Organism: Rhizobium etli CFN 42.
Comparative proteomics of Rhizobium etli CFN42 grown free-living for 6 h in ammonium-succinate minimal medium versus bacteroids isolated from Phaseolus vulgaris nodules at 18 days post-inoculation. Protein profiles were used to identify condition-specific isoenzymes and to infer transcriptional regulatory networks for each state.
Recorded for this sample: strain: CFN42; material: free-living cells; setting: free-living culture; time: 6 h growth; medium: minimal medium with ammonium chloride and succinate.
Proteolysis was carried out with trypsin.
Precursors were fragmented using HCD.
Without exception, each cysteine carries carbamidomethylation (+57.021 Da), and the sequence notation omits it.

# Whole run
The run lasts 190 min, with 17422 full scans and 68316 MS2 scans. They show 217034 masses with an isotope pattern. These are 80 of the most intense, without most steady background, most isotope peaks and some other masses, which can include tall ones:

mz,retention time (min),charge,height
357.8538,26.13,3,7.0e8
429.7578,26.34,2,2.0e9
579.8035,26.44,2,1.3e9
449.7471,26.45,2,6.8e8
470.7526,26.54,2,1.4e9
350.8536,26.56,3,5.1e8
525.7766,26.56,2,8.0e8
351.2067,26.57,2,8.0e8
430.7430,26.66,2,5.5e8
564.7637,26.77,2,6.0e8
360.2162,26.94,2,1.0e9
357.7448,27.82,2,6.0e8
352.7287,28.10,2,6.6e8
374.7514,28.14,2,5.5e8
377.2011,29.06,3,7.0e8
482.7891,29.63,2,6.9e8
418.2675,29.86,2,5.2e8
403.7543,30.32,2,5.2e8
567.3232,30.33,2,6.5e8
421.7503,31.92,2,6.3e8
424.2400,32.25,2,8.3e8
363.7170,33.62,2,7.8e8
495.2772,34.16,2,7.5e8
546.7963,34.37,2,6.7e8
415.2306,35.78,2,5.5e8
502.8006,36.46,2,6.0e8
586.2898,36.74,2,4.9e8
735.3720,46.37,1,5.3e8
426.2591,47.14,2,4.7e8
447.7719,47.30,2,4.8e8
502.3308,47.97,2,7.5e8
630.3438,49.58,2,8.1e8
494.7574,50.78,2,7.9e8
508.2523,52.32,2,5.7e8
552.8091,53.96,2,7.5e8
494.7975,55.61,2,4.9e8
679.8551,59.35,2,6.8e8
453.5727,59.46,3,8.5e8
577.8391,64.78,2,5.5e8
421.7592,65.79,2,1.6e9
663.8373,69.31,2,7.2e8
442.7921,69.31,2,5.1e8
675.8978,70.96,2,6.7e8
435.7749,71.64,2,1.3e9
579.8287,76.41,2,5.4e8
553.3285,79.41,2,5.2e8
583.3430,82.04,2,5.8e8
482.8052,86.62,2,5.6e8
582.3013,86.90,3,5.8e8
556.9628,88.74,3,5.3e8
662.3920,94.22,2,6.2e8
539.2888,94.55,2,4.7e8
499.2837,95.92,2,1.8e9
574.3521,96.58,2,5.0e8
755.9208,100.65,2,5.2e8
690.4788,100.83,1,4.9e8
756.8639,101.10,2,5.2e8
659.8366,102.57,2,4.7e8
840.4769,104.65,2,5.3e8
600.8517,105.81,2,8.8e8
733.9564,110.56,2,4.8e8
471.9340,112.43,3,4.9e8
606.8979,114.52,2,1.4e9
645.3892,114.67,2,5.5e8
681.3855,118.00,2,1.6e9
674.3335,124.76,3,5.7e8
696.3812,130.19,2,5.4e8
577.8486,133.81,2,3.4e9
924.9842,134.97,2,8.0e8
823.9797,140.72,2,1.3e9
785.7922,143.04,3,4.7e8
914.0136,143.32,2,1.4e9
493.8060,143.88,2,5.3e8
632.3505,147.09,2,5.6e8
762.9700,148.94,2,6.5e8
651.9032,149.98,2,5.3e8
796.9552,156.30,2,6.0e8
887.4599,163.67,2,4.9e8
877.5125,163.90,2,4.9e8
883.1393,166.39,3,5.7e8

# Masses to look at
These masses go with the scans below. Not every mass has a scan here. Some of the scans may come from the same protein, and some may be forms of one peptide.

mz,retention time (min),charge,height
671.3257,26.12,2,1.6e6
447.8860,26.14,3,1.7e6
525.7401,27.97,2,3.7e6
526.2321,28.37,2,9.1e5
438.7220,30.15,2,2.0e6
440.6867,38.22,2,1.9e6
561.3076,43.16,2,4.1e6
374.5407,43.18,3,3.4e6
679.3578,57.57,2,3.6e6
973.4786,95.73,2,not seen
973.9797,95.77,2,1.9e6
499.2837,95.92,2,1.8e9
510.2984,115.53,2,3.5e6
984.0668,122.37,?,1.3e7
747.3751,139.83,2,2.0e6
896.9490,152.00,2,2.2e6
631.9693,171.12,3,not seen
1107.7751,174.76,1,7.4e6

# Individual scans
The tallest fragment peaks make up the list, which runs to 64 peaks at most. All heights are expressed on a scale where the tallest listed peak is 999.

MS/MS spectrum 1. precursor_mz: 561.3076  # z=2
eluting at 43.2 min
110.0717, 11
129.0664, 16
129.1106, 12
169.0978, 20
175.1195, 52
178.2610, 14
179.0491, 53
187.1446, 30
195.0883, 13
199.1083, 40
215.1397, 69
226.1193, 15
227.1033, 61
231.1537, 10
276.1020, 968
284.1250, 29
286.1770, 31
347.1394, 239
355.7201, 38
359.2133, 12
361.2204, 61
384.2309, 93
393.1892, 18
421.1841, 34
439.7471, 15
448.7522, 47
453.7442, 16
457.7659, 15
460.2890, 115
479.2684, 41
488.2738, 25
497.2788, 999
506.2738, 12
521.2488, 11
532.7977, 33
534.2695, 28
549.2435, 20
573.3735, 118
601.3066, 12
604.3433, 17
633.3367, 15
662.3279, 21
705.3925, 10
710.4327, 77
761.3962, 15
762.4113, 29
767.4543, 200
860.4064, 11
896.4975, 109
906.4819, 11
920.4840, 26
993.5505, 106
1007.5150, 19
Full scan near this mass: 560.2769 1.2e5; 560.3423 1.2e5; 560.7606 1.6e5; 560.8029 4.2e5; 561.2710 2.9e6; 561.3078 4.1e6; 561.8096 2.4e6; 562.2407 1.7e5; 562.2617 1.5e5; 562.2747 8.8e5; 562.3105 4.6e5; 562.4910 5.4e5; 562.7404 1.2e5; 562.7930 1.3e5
Peak labels: 497.28 y9^2, 767.45 y7, 573.37 y5, 460.29 y4, 896.50 y8, 993.55 y9, 384.23 y7^2, 710.43 y6, 227.10 int PE, 361.22 y3, 175.12 y1, 448.75 y8^2, 199.11 int PE-CO, 355.72 y6^2, 421.18 int PEGH, 532.80 y10^2, 286.18 int VSV, 284.13 int PEG, 534.27 int PEGHI, 488.27 y9-H2O^2, 662.33 b7, 169.10 int AP, 549.24 b6, 129.07 b2, 439.75 y8-H2O^2, 226.12 b3, 633.34 int PEGHIV, 761.40 b8, 195.09 int GH, 110.07 imm(H), 521.25 a6
Proposed sequence: GAPEGHIVSVR
Confidence: 0.99
From: Formate--tetrahydrofolate ligase (fhs, Q2K5P2)
Probably mixed in: LSGTGTSGATLR (2+), giving 604.34 y6, 705.39 y7, 762.41 y8, 920.48 y10, 1007.52 y11

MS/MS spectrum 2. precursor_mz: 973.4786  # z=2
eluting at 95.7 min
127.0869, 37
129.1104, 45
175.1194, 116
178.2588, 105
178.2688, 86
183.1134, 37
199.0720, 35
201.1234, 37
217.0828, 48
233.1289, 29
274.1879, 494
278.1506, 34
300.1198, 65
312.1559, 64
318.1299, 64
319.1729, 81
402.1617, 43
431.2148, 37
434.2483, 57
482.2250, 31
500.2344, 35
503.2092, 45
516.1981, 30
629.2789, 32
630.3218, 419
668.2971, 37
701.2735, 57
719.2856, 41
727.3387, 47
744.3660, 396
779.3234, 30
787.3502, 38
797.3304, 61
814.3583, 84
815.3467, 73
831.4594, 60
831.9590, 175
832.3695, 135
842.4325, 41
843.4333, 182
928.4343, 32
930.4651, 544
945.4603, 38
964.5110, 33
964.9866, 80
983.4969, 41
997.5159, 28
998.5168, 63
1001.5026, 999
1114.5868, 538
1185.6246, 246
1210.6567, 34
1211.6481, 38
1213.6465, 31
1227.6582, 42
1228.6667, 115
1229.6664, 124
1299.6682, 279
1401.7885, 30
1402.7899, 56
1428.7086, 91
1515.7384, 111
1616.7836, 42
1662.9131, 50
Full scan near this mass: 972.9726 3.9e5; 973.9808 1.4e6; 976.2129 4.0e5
Peak labels: 1001.50 y10, 930.47 y9, 1114.59 y11, 274.19 y2, 630.32 y6, 744.37 y7, 1299.67 y13, 1185.62 y12, 843.43 y8, 832.37 b8, 175.12 y1, 1515.74 y15, 1428.71 y14, 814.36 b8-H2O, 815.35 b8-NH3, 300.12 int SET-H2O, 318.13 int SET, 312.16 b3-H2O, 217.08 int SE, 727.34 y7-NH3, 402.16 int SENA, 1616.78 y16, 983.50 y10-H2O, 945.46 b9, 431.21 b4, 183.11 b2-H2O, 201.12 b2, 199.07 int SE-H2O, 500.23 b5-H2O, 928.43 b9-NH3, 629.28 b6-H2O
Proposed sequence: LSETSENAIASVNPSGDVR
Confidence: 0.99
From: DNA-binding transcriptional regulator NtrC (tacA, Q2K4D2)

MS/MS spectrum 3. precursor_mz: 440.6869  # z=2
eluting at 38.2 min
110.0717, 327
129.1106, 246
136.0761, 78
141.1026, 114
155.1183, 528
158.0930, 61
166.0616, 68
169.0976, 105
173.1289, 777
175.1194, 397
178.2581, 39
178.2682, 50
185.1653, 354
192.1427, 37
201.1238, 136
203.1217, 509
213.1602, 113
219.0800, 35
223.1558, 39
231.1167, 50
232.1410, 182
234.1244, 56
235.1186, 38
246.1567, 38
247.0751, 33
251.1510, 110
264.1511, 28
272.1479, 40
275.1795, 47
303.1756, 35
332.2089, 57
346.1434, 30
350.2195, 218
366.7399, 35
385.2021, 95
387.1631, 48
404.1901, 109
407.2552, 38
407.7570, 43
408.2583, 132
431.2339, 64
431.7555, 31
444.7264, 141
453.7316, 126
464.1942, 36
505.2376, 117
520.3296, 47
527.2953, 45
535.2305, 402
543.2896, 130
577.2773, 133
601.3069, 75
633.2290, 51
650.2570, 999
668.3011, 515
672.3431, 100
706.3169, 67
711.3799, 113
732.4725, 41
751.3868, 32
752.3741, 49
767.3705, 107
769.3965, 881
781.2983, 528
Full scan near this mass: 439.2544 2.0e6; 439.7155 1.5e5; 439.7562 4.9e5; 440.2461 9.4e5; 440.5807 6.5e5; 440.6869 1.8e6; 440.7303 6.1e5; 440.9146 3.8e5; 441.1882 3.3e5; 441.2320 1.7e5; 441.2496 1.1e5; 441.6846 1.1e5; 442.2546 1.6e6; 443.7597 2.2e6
Peak labels: 650.26 y5, 781.30 y6, 203.12 a2, 535.23 y4, 175.12 y1, 404.19 y3, 158.09 y1-NH3, 633.23 y5-NH3, 231.12 b2, 387.16 y3-NH3, 346.14 b3
Proposed sequence: VMDMNDR
Confidence: 0.99
From: Formate--tetrahydrofolate ligase (fhs, Q2K5P2)

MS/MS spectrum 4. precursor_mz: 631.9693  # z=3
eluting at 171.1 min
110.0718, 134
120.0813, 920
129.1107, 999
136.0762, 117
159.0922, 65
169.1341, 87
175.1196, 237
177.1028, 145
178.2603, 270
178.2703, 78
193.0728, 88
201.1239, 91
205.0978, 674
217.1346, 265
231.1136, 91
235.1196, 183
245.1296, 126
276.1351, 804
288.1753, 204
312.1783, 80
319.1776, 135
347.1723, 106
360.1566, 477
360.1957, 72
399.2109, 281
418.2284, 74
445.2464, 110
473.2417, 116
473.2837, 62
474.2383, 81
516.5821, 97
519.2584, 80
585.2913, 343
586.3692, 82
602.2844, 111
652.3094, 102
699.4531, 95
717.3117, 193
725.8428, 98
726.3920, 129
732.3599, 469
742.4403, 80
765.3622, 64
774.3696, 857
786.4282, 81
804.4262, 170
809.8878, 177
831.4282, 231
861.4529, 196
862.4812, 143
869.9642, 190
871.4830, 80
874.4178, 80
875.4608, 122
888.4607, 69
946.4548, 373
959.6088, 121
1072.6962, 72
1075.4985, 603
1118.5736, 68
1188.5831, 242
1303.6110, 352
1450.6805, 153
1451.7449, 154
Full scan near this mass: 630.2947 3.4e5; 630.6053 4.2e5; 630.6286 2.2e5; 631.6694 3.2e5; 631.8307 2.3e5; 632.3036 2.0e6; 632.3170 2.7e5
Peak labels: 120.08 imm(F), 774.37 y12^2, 276.14 b3, 205.10 b2, 1075.50 y8, 360.16 int PFD, 732.36 y5, 946.45 y7, 1303.61 y10, 585.29 y4, 399.21 y3, 217.13 int PF-CO, 1188.58 y9, 175.12 y1, 831.43 y6, 717.31 int PFDIED, 809.89 y13^2, 1450.68 y11, 177.10 a2, 319.18 a4, 110.07 imm(H), 245.13 int PF, 473.24 int PFDI, 602.28 int PFDIE, 347.17 b4, 652.31 y10^2, 725.84 y11^2, 312.18 y2, 159.09 imm(W), 765.36 y12-H2O^2
Proposed sequence: FGAAPFDIEDVFWSHR
Confidence: 0.99
From: Superoxide dismutase SodM-like protein (RHE_CH02717, Q2K6P8)

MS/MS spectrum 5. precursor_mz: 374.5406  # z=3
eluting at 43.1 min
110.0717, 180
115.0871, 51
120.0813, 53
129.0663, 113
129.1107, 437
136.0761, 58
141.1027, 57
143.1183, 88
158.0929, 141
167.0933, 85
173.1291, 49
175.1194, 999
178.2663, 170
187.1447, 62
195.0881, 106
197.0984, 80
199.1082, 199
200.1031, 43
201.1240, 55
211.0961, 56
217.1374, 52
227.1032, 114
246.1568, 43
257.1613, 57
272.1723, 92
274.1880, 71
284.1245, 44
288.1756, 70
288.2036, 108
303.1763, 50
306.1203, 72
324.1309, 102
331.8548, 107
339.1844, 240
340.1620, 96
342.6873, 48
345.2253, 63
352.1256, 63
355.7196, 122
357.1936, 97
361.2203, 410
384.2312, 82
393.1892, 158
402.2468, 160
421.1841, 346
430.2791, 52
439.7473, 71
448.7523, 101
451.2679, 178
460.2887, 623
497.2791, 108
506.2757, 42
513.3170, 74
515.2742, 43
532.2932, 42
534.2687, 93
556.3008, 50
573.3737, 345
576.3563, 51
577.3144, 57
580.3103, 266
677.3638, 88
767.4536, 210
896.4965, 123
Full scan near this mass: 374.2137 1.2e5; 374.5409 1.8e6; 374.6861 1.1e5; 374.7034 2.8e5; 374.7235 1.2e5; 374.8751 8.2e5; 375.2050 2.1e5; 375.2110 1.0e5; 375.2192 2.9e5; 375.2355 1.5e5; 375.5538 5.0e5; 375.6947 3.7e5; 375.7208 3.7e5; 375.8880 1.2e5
The same neutral mass as scan 1, in a different charge state and at about the same time. Recurring here: that scan's y4, y5, y6^2, y7, y7^2, y8, y8^2 and y9^2.
Peak labels: 175.12 y1, 460.29 y4, 361.22 y3, 421.18 int PEGH, 573.37 y5, 767.45 y7, 199.11 int PE-CO, 110.07 imm(H), 158.09 y1-NH3, 896.50 y8, 355.72 y6^2, 227.10 int PE, 129.07 b2, 497.28 y9^2, 331.85 y9^3, 195.09 int GH, 324.13 int EGH, 448.75 y8^2, 534.27 int PEGHI, 167.09 int GH-CO, 384.23 y7^2, 306.12 int EGH-H2O, 439.75 y8-H2O^2, 274.19 y2, 257.16 y2-NH3, 284.12 int PEG
Proposed sequence: GAPEGHIVSVR
Confidence: 0.99
From: Formate--tetrahydrofolate ligase (fhs, Q2K5P2)

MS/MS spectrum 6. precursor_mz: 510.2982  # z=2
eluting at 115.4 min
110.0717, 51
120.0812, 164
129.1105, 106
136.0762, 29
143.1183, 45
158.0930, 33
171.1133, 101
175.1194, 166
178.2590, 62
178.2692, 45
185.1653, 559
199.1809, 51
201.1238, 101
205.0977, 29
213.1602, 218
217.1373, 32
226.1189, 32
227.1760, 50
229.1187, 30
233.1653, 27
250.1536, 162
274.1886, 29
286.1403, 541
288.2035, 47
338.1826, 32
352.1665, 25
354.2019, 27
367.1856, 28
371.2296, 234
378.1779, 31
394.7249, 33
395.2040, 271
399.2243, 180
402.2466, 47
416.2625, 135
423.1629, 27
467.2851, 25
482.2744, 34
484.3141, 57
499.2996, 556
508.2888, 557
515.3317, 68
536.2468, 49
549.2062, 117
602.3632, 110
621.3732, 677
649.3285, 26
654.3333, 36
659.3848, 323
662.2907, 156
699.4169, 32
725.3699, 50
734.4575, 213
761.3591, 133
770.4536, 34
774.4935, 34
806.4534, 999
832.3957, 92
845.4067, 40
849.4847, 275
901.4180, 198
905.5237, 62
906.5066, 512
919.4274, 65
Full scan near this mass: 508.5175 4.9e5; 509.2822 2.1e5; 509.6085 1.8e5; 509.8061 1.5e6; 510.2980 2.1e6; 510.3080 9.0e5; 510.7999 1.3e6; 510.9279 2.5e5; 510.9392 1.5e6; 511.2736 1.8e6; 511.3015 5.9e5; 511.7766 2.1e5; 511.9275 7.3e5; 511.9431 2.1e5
Peak labels: 621.37 y5, 508.29 y4, 286.14 b3, 906.51 y8, 849.48 y7, 395.20 y3, 371.23 a4, 734.46 y6, 399.22 b4, 175.12 y1, 171.11 b2, 143.12 a2, 158.09 y1-NH3, 338.18 y2, 378.18 y3-NH3, 136.08 imm(Y)
Proposed sequence: LGDIIIGYR
Confidence: 0.99
From: Formate--tetrahydrofolate ligase (fhs, Q2K5P2)

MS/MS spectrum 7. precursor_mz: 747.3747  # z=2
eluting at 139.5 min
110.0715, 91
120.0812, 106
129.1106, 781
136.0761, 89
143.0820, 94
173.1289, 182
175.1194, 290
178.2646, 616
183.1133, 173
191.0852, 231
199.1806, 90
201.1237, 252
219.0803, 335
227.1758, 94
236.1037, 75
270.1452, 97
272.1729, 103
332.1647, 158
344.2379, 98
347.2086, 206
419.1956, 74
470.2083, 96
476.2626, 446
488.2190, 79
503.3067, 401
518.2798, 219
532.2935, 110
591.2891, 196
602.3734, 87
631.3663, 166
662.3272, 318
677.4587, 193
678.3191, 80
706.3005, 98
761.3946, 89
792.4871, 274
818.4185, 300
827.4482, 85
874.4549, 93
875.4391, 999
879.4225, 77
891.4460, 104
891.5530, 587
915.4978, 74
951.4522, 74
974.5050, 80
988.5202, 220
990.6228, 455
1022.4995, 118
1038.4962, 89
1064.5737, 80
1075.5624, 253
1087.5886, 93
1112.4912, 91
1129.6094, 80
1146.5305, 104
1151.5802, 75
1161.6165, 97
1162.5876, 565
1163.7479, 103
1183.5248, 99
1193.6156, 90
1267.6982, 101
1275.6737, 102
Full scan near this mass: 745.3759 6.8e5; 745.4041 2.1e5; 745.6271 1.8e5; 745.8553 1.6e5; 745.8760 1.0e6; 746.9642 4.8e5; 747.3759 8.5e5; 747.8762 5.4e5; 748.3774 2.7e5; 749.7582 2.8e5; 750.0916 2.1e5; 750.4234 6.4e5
Peak labels: 875.44 y9, 1162.59 y12, 476.26 y4, 219.08 b2, 662.33 y6, 818.42 y8, 175.12 y1, 1075.56 y11, 191.09 a2, 988.52 y10, 591.29 y5, 332.16 b3, 120.08 imm(F), 272.17 y2, 1275.67 y13, 761.39 y7, 488.22 b5-H2O, 419.20 b4
Proposed sequence: SMISSLGGVAN[+0.9840]GFPR
Confidence: 0.99
From: Formate--tetrahydrofolate ligase (fhs, Q2K5P2)

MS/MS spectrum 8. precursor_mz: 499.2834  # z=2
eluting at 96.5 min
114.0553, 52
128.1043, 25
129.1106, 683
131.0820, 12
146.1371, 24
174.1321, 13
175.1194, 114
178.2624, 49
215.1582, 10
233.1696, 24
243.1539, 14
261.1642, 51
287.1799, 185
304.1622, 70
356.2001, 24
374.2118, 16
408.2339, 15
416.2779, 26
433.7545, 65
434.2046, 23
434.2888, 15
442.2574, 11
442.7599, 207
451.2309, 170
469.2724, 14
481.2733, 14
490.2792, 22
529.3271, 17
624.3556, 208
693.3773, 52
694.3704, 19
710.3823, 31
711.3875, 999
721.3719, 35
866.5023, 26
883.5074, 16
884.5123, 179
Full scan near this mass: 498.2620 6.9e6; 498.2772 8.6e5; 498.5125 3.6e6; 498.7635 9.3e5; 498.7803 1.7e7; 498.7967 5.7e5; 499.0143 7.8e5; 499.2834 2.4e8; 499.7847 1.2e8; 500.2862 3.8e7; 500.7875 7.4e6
Peak labels: nothing assigned
Proposed sequence: not identified

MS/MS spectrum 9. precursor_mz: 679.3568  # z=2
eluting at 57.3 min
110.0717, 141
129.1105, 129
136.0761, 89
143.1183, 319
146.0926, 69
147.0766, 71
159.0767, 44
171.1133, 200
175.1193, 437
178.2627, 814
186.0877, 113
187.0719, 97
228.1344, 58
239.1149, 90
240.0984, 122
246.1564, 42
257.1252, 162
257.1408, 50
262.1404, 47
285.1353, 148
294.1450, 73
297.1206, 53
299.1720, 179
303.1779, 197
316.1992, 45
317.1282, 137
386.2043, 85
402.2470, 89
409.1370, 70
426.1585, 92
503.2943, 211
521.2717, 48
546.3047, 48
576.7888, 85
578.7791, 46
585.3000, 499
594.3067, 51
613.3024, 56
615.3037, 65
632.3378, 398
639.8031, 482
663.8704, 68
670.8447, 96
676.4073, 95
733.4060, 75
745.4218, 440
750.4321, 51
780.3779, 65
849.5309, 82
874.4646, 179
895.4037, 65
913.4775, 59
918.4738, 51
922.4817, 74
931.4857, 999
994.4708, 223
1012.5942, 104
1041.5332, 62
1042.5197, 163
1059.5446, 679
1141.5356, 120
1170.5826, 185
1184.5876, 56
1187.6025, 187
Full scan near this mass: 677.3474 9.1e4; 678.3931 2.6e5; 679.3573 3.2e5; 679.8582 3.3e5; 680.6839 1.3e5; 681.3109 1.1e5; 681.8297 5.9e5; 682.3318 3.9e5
Peak labels: 931.49 y9, 1059.54 y10, 585.30 y11-H2O^2, 745.42 y7, 175.12 y1, 632.34 y6, 143.12 a2, 503.29 y5, 171.11 b2, 303.18 y3, 1187.60 y11, 1170.58 y11-NH3, 299.17 b3, 874.46 y8, 1042.52 y10-NH3, 257.13 int QQ, 186.09 int QG, 187.07 int GE, 670.84 p-NH3^2, 402.25 y4, 1041.53 y10-H2O, 913.48 y9-H2O, 228.13 int VQ, 594.31 y11^2, 521.27 y10-H2O^2, 159.08 int GE-CO, 246.16 y2
Proposed sequence: AVQQGEIETVGAR
Confidence: 0.99
From: DNA-binding transcriptional regulator NtrC (tacA, Q2K4D2)

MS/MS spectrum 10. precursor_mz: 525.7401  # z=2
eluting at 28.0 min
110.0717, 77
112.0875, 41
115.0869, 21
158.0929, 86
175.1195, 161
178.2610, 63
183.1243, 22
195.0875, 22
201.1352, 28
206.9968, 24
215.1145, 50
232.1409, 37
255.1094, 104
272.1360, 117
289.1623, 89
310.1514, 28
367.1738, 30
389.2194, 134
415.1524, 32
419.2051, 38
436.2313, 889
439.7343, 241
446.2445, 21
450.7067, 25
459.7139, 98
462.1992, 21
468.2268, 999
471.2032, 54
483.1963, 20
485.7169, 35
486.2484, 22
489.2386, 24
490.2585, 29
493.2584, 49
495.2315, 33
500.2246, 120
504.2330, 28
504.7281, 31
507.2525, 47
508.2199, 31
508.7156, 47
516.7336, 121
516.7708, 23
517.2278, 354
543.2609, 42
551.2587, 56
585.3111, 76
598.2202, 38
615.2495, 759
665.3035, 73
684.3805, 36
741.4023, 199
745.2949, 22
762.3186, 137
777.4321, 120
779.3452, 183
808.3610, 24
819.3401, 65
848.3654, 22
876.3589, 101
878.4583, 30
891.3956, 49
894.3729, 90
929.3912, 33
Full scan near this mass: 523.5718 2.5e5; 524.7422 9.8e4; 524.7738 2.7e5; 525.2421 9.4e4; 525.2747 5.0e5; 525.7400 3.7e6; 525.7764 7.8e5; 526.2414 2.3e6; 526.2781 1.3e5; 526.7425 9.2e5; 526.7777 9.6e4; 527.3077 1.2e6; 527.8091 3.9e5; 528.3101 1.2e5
Peak labels: 468.23 y8^2, 436.23 y4, 615.25 b5, 517.23 p-NH3^2, 779.35 y7, 175.12 y1, 762.32 b6, 516.73 p-H2O^2, 500.22 b4, 272.14 b2, 255.11 b2-NH3, 876.36 b8, 459.71 y8-NH3^2, 289.16 y3, 158.09 y1-NH3, 665.30 y6, 819.34 b7, 551.26 y5, 215.11 y2-NH3, 112.09 imm(R-NH3), 598.22 b5-NH3, 419.21 y4-NH3, 232.14 y2, 848.37 a8, 745.29 b6-NH3, 483.20 b4-NH3
Proposed sequence: DRNNDFGGR
Confidence: 0.99
From: Hypothetical conserved protein (RHE_CH01998, Q2K8Q3)
Probably mixed in: ATHGVSVSHR (2+), giving 310.15 b3, 367.17 b4, 585.31 y5, 684.38 y6, 741.40 y7, 878.46 y8

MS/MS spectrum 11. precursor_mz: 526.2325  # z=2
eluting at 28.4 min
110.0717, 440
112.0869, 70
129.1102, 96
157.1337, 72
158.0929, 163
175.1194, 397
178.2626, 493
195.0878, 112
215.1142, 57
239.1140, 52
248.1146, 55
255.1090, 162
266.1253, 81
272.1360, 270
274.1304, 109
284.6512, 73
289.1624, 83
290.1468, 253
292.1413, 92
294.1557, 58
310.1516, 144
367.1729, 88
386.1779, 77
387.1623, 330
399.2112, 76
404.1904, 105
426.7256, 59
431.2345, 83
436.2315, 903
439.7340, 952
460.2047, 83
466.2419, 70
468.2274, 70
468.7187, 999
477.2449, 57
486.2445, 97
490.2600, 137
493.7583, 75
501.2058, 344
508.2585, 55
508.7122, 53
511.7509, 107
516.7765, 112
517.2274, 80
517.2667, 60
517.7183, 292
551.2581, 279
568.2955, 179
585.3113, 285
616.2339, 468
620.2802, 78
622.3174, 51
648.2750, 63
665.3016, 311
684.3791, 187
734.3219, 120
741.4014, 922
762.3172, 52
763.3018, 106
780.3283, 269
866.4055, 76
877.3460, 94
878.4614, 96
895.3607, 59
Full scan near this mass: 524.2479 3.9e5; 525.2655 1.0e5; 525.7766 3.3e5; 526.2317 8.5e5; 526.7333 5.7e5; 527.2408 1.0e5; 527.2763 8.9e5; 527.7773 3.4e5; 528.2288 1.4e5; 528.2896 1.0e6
Relative to scan 10, the neutral mass is about 0.98 Da heavier. Recurring here: that scan's b2, y1, y3, y4, y5 and y6. Shifted by that mass: scan 10's b4 to 501.21, b5 to 616.23, b6 to 763.30, b8 to 877.35, y7 to 780.33.
Peak labels: 468.72 y8^2, 436.23 y4, 616.23 b5, 175.12 y1, 501.21 b4, 387.16 b3, 665.30 y6, 517.72 p-NH3^2, 551.26 y5, 272.14 b2, 780.33 y7, 158.09 y1-NH3, 255.11 b2-NH3, 763.30 b6, 877.35 b8, 460.20 y8-NH3^2, 289.16 y3, 517.23 p-H2O^2, 386.18 int RN[+0.9840]N, 112.09 imm(R-NH3), 648.28 y6-NH3, 215.11 y2-NH3, 762.32 y7-H2O
Proposed sequence: DRN[+0.9840]NDFGGR
Confidence: 0.98
From: Hypothetical conserved protein (RHE_CH01998, Q2K8Q3)

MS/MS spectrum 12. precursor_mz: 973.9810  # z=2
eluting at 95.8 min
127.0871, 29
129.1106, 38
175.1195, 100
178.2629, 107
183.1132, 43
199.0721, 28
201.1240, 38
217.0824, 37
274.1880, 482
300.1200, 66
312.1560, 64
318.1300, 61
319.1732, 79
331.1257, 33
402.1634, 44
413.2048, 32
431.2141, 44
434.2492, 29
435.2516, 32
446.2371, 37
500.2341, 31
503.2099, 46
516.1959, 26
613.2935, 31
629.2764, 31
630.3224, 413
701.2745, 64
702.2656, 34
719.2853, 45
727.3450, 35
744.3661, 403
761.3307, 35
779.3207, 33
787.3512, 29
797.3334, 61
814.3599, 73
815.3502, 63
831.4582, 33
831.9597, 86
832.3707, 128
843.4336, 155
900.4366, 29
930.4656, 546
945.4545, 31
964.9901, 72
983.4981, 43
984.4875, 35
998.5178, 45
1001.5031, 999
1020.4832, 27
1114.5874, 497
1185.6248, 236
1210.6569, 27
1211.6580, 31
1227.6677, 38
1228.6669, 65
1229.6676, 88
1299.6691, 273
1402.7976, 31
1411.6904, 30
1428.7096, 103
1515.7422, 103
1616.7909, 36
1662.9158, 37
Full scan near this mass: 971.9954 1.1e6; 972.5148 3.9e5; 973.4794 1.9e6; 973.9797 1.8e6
Peak labels: 1001.50 y10, 930.47 y9, 1114.59 y11, 274.19 y2, 630.32 y6, 744.37 y7, 1299.67 y13, 1185.62 y12, 843.43 y8, 832.37 b8, 1428.71 y14, 1515.74 y15, 175.12 y1, 814.36 b8-H2O, 300.12 int SET-H2O, 312.16 b3-H2O, 815.35 b8-NH3, 318.13 int SET, 402.16 int SENA, 431.21 b4, 983.50 y10-H2O, 183.11 b2-H2O, 201.12 b2, 446.24 y4, 217.08 int SE, 1616.79 y16, 727.35 y7-NH3, 761.33 b7, 331.13 int SEN, 413.20 b4-H2O, 629.28 b6-H2O, 613.29 y6-NH3, 500.23 b5-H2O, 945.45 b9, 1411.69 y14-NH3, 199.07 int SE-H2O
Proposed sequence: LSETSENAIASVNPSGDVR picked at isotope +1
Confidence: 0.99
From: DNA-binding transcriptional regulator NtrC (tacA, Q2K4D2)

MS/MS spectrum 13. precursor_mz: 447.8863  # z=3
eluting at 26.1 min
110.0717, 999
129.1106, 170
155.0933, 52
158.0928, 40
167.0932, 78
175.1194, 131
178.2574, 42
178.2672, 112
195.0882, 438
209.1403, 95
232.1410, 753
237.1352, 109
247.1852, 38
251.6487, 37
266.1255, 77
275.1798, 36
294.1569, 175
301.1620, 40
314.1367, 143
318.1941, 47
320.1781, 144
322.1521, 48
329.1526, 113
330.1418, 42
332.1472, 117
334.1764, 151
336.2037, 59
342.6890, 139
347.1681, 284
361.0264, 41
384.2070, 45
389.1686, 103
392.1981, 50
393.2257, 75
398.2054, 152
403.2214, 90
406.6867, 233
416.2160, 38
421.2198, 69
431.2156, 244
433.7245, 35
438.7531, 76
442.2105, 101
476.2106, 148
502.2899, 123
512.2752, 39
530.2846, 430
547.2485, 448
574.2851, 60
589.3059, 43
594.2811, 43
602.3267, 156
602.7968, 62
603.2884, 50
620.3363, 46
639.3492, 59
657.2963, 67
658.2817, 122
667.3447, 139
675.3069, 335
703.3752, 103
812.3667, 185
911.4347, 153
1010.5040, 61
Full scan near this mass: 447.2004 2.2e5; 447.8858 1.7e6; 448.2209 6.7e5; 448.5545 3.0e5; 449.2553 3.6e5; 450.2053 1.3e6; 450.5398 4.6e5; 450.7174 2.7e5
Peak labels: 110.07 imm(H), 232.14 y2, 547.25 y5, 195.09 b2, 530.28 b5, 675.31 y6, 347.17 y3, 431.22 b4, 406.69 y7^2, 812.37 y7, 294.16 int GHV, 911.43 y8, 398.21 b7^2, 334.18 b6^2, 476.21 y4, 314.14 b3-H2O, 667.34 b6, 175.12 y1, 502.29 a5, 658.28 y6-NH3, 332.15 b3, 329.15 y6-H2O^2, 237.14 int HV, 442.21 p-NH3^3, 209.14 int HV-CO, 403.22 a4, 167.09 a2, 266.13 int HQ, 393.23 int GHVV, 657.30 y6-H2O, 602.80 y11^2, 1010.50 y9, 574.29 y10^2, 639.35 a6, 336.20 int HVV, 594.28 y11-NH3^2, 330.14 y3-NH3, 158.09 y1-NH3, 512.28 b5-H2O, 433.72 b8^2
Proposed sequence: HGHVVHQAEN[+0.9840]GR
Confidence: 0.99
From: DNA-binding transcriptional regulator NtrC (tacA, Q2K4D2)

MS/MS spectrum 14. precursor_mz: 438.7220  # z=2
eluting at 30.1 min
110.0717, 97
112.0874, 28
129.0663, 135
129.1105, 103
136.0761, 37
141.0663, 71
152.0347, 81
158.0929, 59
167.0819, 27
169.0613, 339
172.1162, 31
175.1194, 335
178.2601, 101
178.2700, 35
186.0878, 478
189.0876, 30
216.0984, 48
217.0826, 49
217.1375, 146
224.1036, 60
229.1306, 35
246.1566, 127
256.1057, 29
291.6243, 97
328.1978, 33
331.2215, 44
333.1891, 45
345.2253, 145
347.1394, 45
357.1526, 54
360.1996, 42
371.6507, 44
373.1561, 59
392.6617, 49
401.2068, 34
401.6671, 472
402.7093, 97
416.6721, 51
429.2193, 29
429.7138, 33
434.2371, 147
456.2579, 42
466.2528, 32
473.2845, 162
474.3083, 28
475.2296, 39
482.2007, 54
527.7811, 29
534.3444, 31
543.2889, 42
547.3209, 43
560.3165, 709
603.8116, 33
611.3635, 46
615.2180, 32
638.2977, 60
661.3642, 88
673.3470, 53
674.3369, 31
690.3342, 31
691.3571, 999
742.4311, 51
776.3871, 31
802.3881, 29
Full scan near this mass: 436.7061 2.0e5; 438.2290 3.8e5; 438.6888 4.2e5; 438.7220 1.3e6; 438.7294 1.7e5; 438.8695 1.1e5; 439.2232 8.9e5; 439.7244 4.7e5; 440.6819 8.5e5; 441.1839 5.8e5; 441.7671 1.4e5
Peak labels: 691.36 y6, 560.32 y5, 186.09 b2, 169.06 b2-NH3, 175.12 y1, 473.28 y4, 345.23 y3, 246.16 y2, 158.09 a2, 673.35 y6-H2O, 216.10 int SQ, 347.14 int QMS, 456.26 y4-NH3, 543.29 y5-NH3, 229.13 y2-NH3, 401.21 y7-H2O^2, 429.71 p-H2O^2, 328.20 y3-NH3, 674.34 y6-NH3, 802.39 y7-NH3, 112.09 imm(R-NH3)
Proposed sequence: GQMSQVAR
Confidence: 0.99
From: DNA-binding transcriptional regulator NtrC (tacA, Q2K4D2)
Probably mixed in: TDNITTGR (2+), giving 217.08 b2, 333.19 y3, 434.24 y4, 547.32 y5, 661.36 y6, 776.39 y7

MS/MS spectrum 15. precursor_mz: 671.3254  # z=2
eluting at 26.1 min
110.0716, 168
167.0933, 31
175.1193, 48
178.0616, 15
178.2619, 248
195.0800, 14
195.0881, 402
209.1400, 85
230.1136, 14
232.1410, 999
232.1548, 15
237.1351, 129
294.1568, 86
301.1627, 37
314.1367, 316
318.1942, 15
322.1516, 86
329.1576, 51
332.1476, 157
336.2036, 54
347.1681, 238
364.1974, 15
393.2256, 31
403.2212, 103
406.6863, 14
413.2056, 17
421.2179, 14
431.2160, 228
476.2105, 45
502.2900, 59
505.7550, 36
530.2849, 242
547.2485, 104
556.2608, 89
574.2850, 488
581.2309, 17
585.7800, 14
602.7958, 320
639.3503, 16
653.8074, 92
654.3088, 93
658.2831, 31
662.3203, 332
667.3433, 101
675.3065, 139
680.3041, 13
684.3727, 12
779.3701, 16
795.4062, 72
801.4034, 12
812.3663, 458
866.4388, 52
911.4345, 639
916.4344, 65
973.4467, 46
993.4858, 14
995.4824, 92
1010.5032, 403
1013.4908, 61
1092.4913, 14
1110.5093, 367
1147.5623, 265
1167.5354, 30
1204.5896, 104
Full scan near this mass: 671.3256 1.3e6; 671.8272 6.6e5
The same neutral mass as scan 13, at another charge and at about the same time. Recurring here: scan 13's y5, y6, y7, y7^2, y8, y9, y10^2 and y11^2.
Peak labels: 232.14 y2, 911.43 y8, 574.29 y10^2, 812.37 y7, 1010.50 y9, 195.09 b2, 1110.51 b10, 662.32 p-H2O^2, 602.80 y11^2, 314.14 b3-H2O, 1147.56 y10, 530.28 b5, 347.17 y3, 431.22 b4, 110.07 imm(H), 332.15 b3, 675.31 y6, 237.14 int HV, 547.25 y5, 1204.59 y11, 403.22 a4, 667.34 b6, 995.48 b9, 294.16 int GHV, 209.14 int HV-CO, 795.41 b7, 502.29 a5, 336.20 int HVV, 866.44 b8, 329.16 y3-H2O, 175.12 y1, 476.21 y4, 505.76 y9^2, 658.28 y6-NH3, 393.23 int GHVV, 167.09 a2, 1167.54 b11, 413.21 b4-H2O, 639.35 a6, 406.69 y7^2, 993.49 y9-NH3, 1092.49 b10-H2O
Proposed sequence: HGHVVHQAEN[+0.9840]GR
Confidence: 0.99
From: DNA-binding transcriptional regulator NtrC (tacA, Q2K4D2)

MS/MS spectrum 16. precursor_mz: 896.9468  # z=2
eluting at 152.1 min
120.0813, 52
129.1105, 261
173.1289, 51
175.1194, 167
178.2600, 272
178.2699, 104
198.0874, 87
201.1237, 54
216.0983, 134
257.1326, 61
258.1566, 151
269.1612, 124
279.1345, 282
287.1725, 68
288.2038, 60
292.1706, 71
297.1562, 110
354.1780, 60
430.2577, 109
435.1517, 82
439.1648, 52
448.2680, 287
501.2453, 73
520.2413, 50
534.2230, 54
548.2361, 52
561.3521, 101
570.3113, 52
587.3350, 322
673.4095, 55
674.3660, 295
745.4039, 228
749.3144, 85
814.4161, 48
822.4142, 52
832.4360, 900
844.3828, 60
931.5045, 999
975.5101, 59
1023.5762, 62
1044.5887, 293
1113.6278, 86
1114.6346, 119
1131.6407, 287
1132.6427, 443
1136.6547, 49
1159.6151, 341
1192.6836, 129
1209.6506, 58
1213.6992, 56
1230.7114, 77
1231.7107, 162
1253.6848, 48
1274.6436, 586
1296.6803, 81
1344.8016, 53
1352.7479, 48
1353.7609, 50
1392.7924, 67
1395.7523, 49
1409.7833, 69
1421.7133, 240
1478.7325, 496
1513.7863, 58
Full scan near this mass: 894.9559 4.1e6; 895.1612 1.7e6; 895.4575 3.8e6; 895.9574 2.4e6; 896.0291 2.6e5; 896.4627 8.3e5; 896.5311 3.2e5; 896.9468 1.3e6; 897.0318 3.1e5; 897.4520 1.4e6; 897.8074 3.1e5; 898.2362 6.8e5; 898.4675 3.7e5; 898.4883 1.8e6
Peak labels: 931.50 y9, 832.44 y8, 1274.64 y12, 1478.73 y14, 1159.62 y11, 587.34 y5, 674.37 y6, 1044.59 y10, 1421.71 y13, 745.40 y7, 175.12 y1, 216.10 b3, 297.16 b4-H2O, 198.09 b3-H2O, 749.31 b8, 435.15 int GFDD, 501.25 b6-H2O, 354.18 b5-H2O, 288.20 y2, 844.38 b9-H2O, 120.08 imm(F), 570.31 y5-NH3
Proposed sequence: AGSVGFDDIVSASPAMIR
Confidence: 0.99
From: DNA-binding transcriptional regulator NtrC (tacA, Q2K4D2)

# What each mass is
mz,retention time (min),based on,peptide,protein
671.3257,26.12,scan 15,HGHVVHQAEN[+0.9840]GR,tacA
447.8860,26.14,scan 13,HGHVVHQAEN[+0.9840]GR,tacA
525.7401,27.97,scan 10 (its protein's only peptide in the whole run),DRNNDFGGR,Hypothetical conserved protein (Q2K8Q3) (rests on one peptide)
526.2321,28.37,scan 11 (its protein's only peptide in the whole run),DRN[+0.9840]NDFGGR,Hypothetical conserved protein (Q2K8Q3) (rests on one peptide)
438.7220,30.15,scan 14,GQMSQVAR,tacA
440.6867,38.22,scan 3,VMDMNDR,fhs
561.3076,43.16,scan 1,GAPEGHIVSVR,fhs
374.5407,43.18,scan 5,GAPEGHIVSVR,fhs
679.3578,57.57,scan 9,AVQQGEIETVGAR,tacA
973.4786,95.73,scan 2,LSETSENAIASVNPSGDVR,tacA
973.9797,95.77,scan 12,LSETSENAIASVNPSGDVR picked at isotope +1,tacA
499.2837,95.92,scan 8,unknown,-
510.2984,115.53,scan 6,LGDIIIGYR,fhs
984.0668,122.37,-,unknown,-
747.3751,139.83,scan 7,SMISSLGGVAN[+0.9840]GFPR,fhs
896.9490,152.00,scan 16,AGSVGFDDIVSASPAMIR,tacA
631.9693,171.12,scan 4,FGAAPFDIEDVFWSHR,Superoxide dismutase SodM-like protein (Q2K6P8)
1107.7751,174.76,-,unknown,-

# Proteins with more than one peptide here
- Scans 1, 3, 5, 6 and 7: 4 peptides of Formate--tetrahydrofolate ligase (fhs, Q2K5P2). These scans cover residues 169-175, 179-193, 222-230 and 504-514 of its 559 residues.
- Scans 2, 9, 12, 13, 14, 15 and 16: 5 peptides of DNA-binding transcriptional regulator NtrC (tacA, Q2K4D2). These scans cover residues 33-44, 145-162, 268-280, 441-459 and 478-485 of its 513 residues.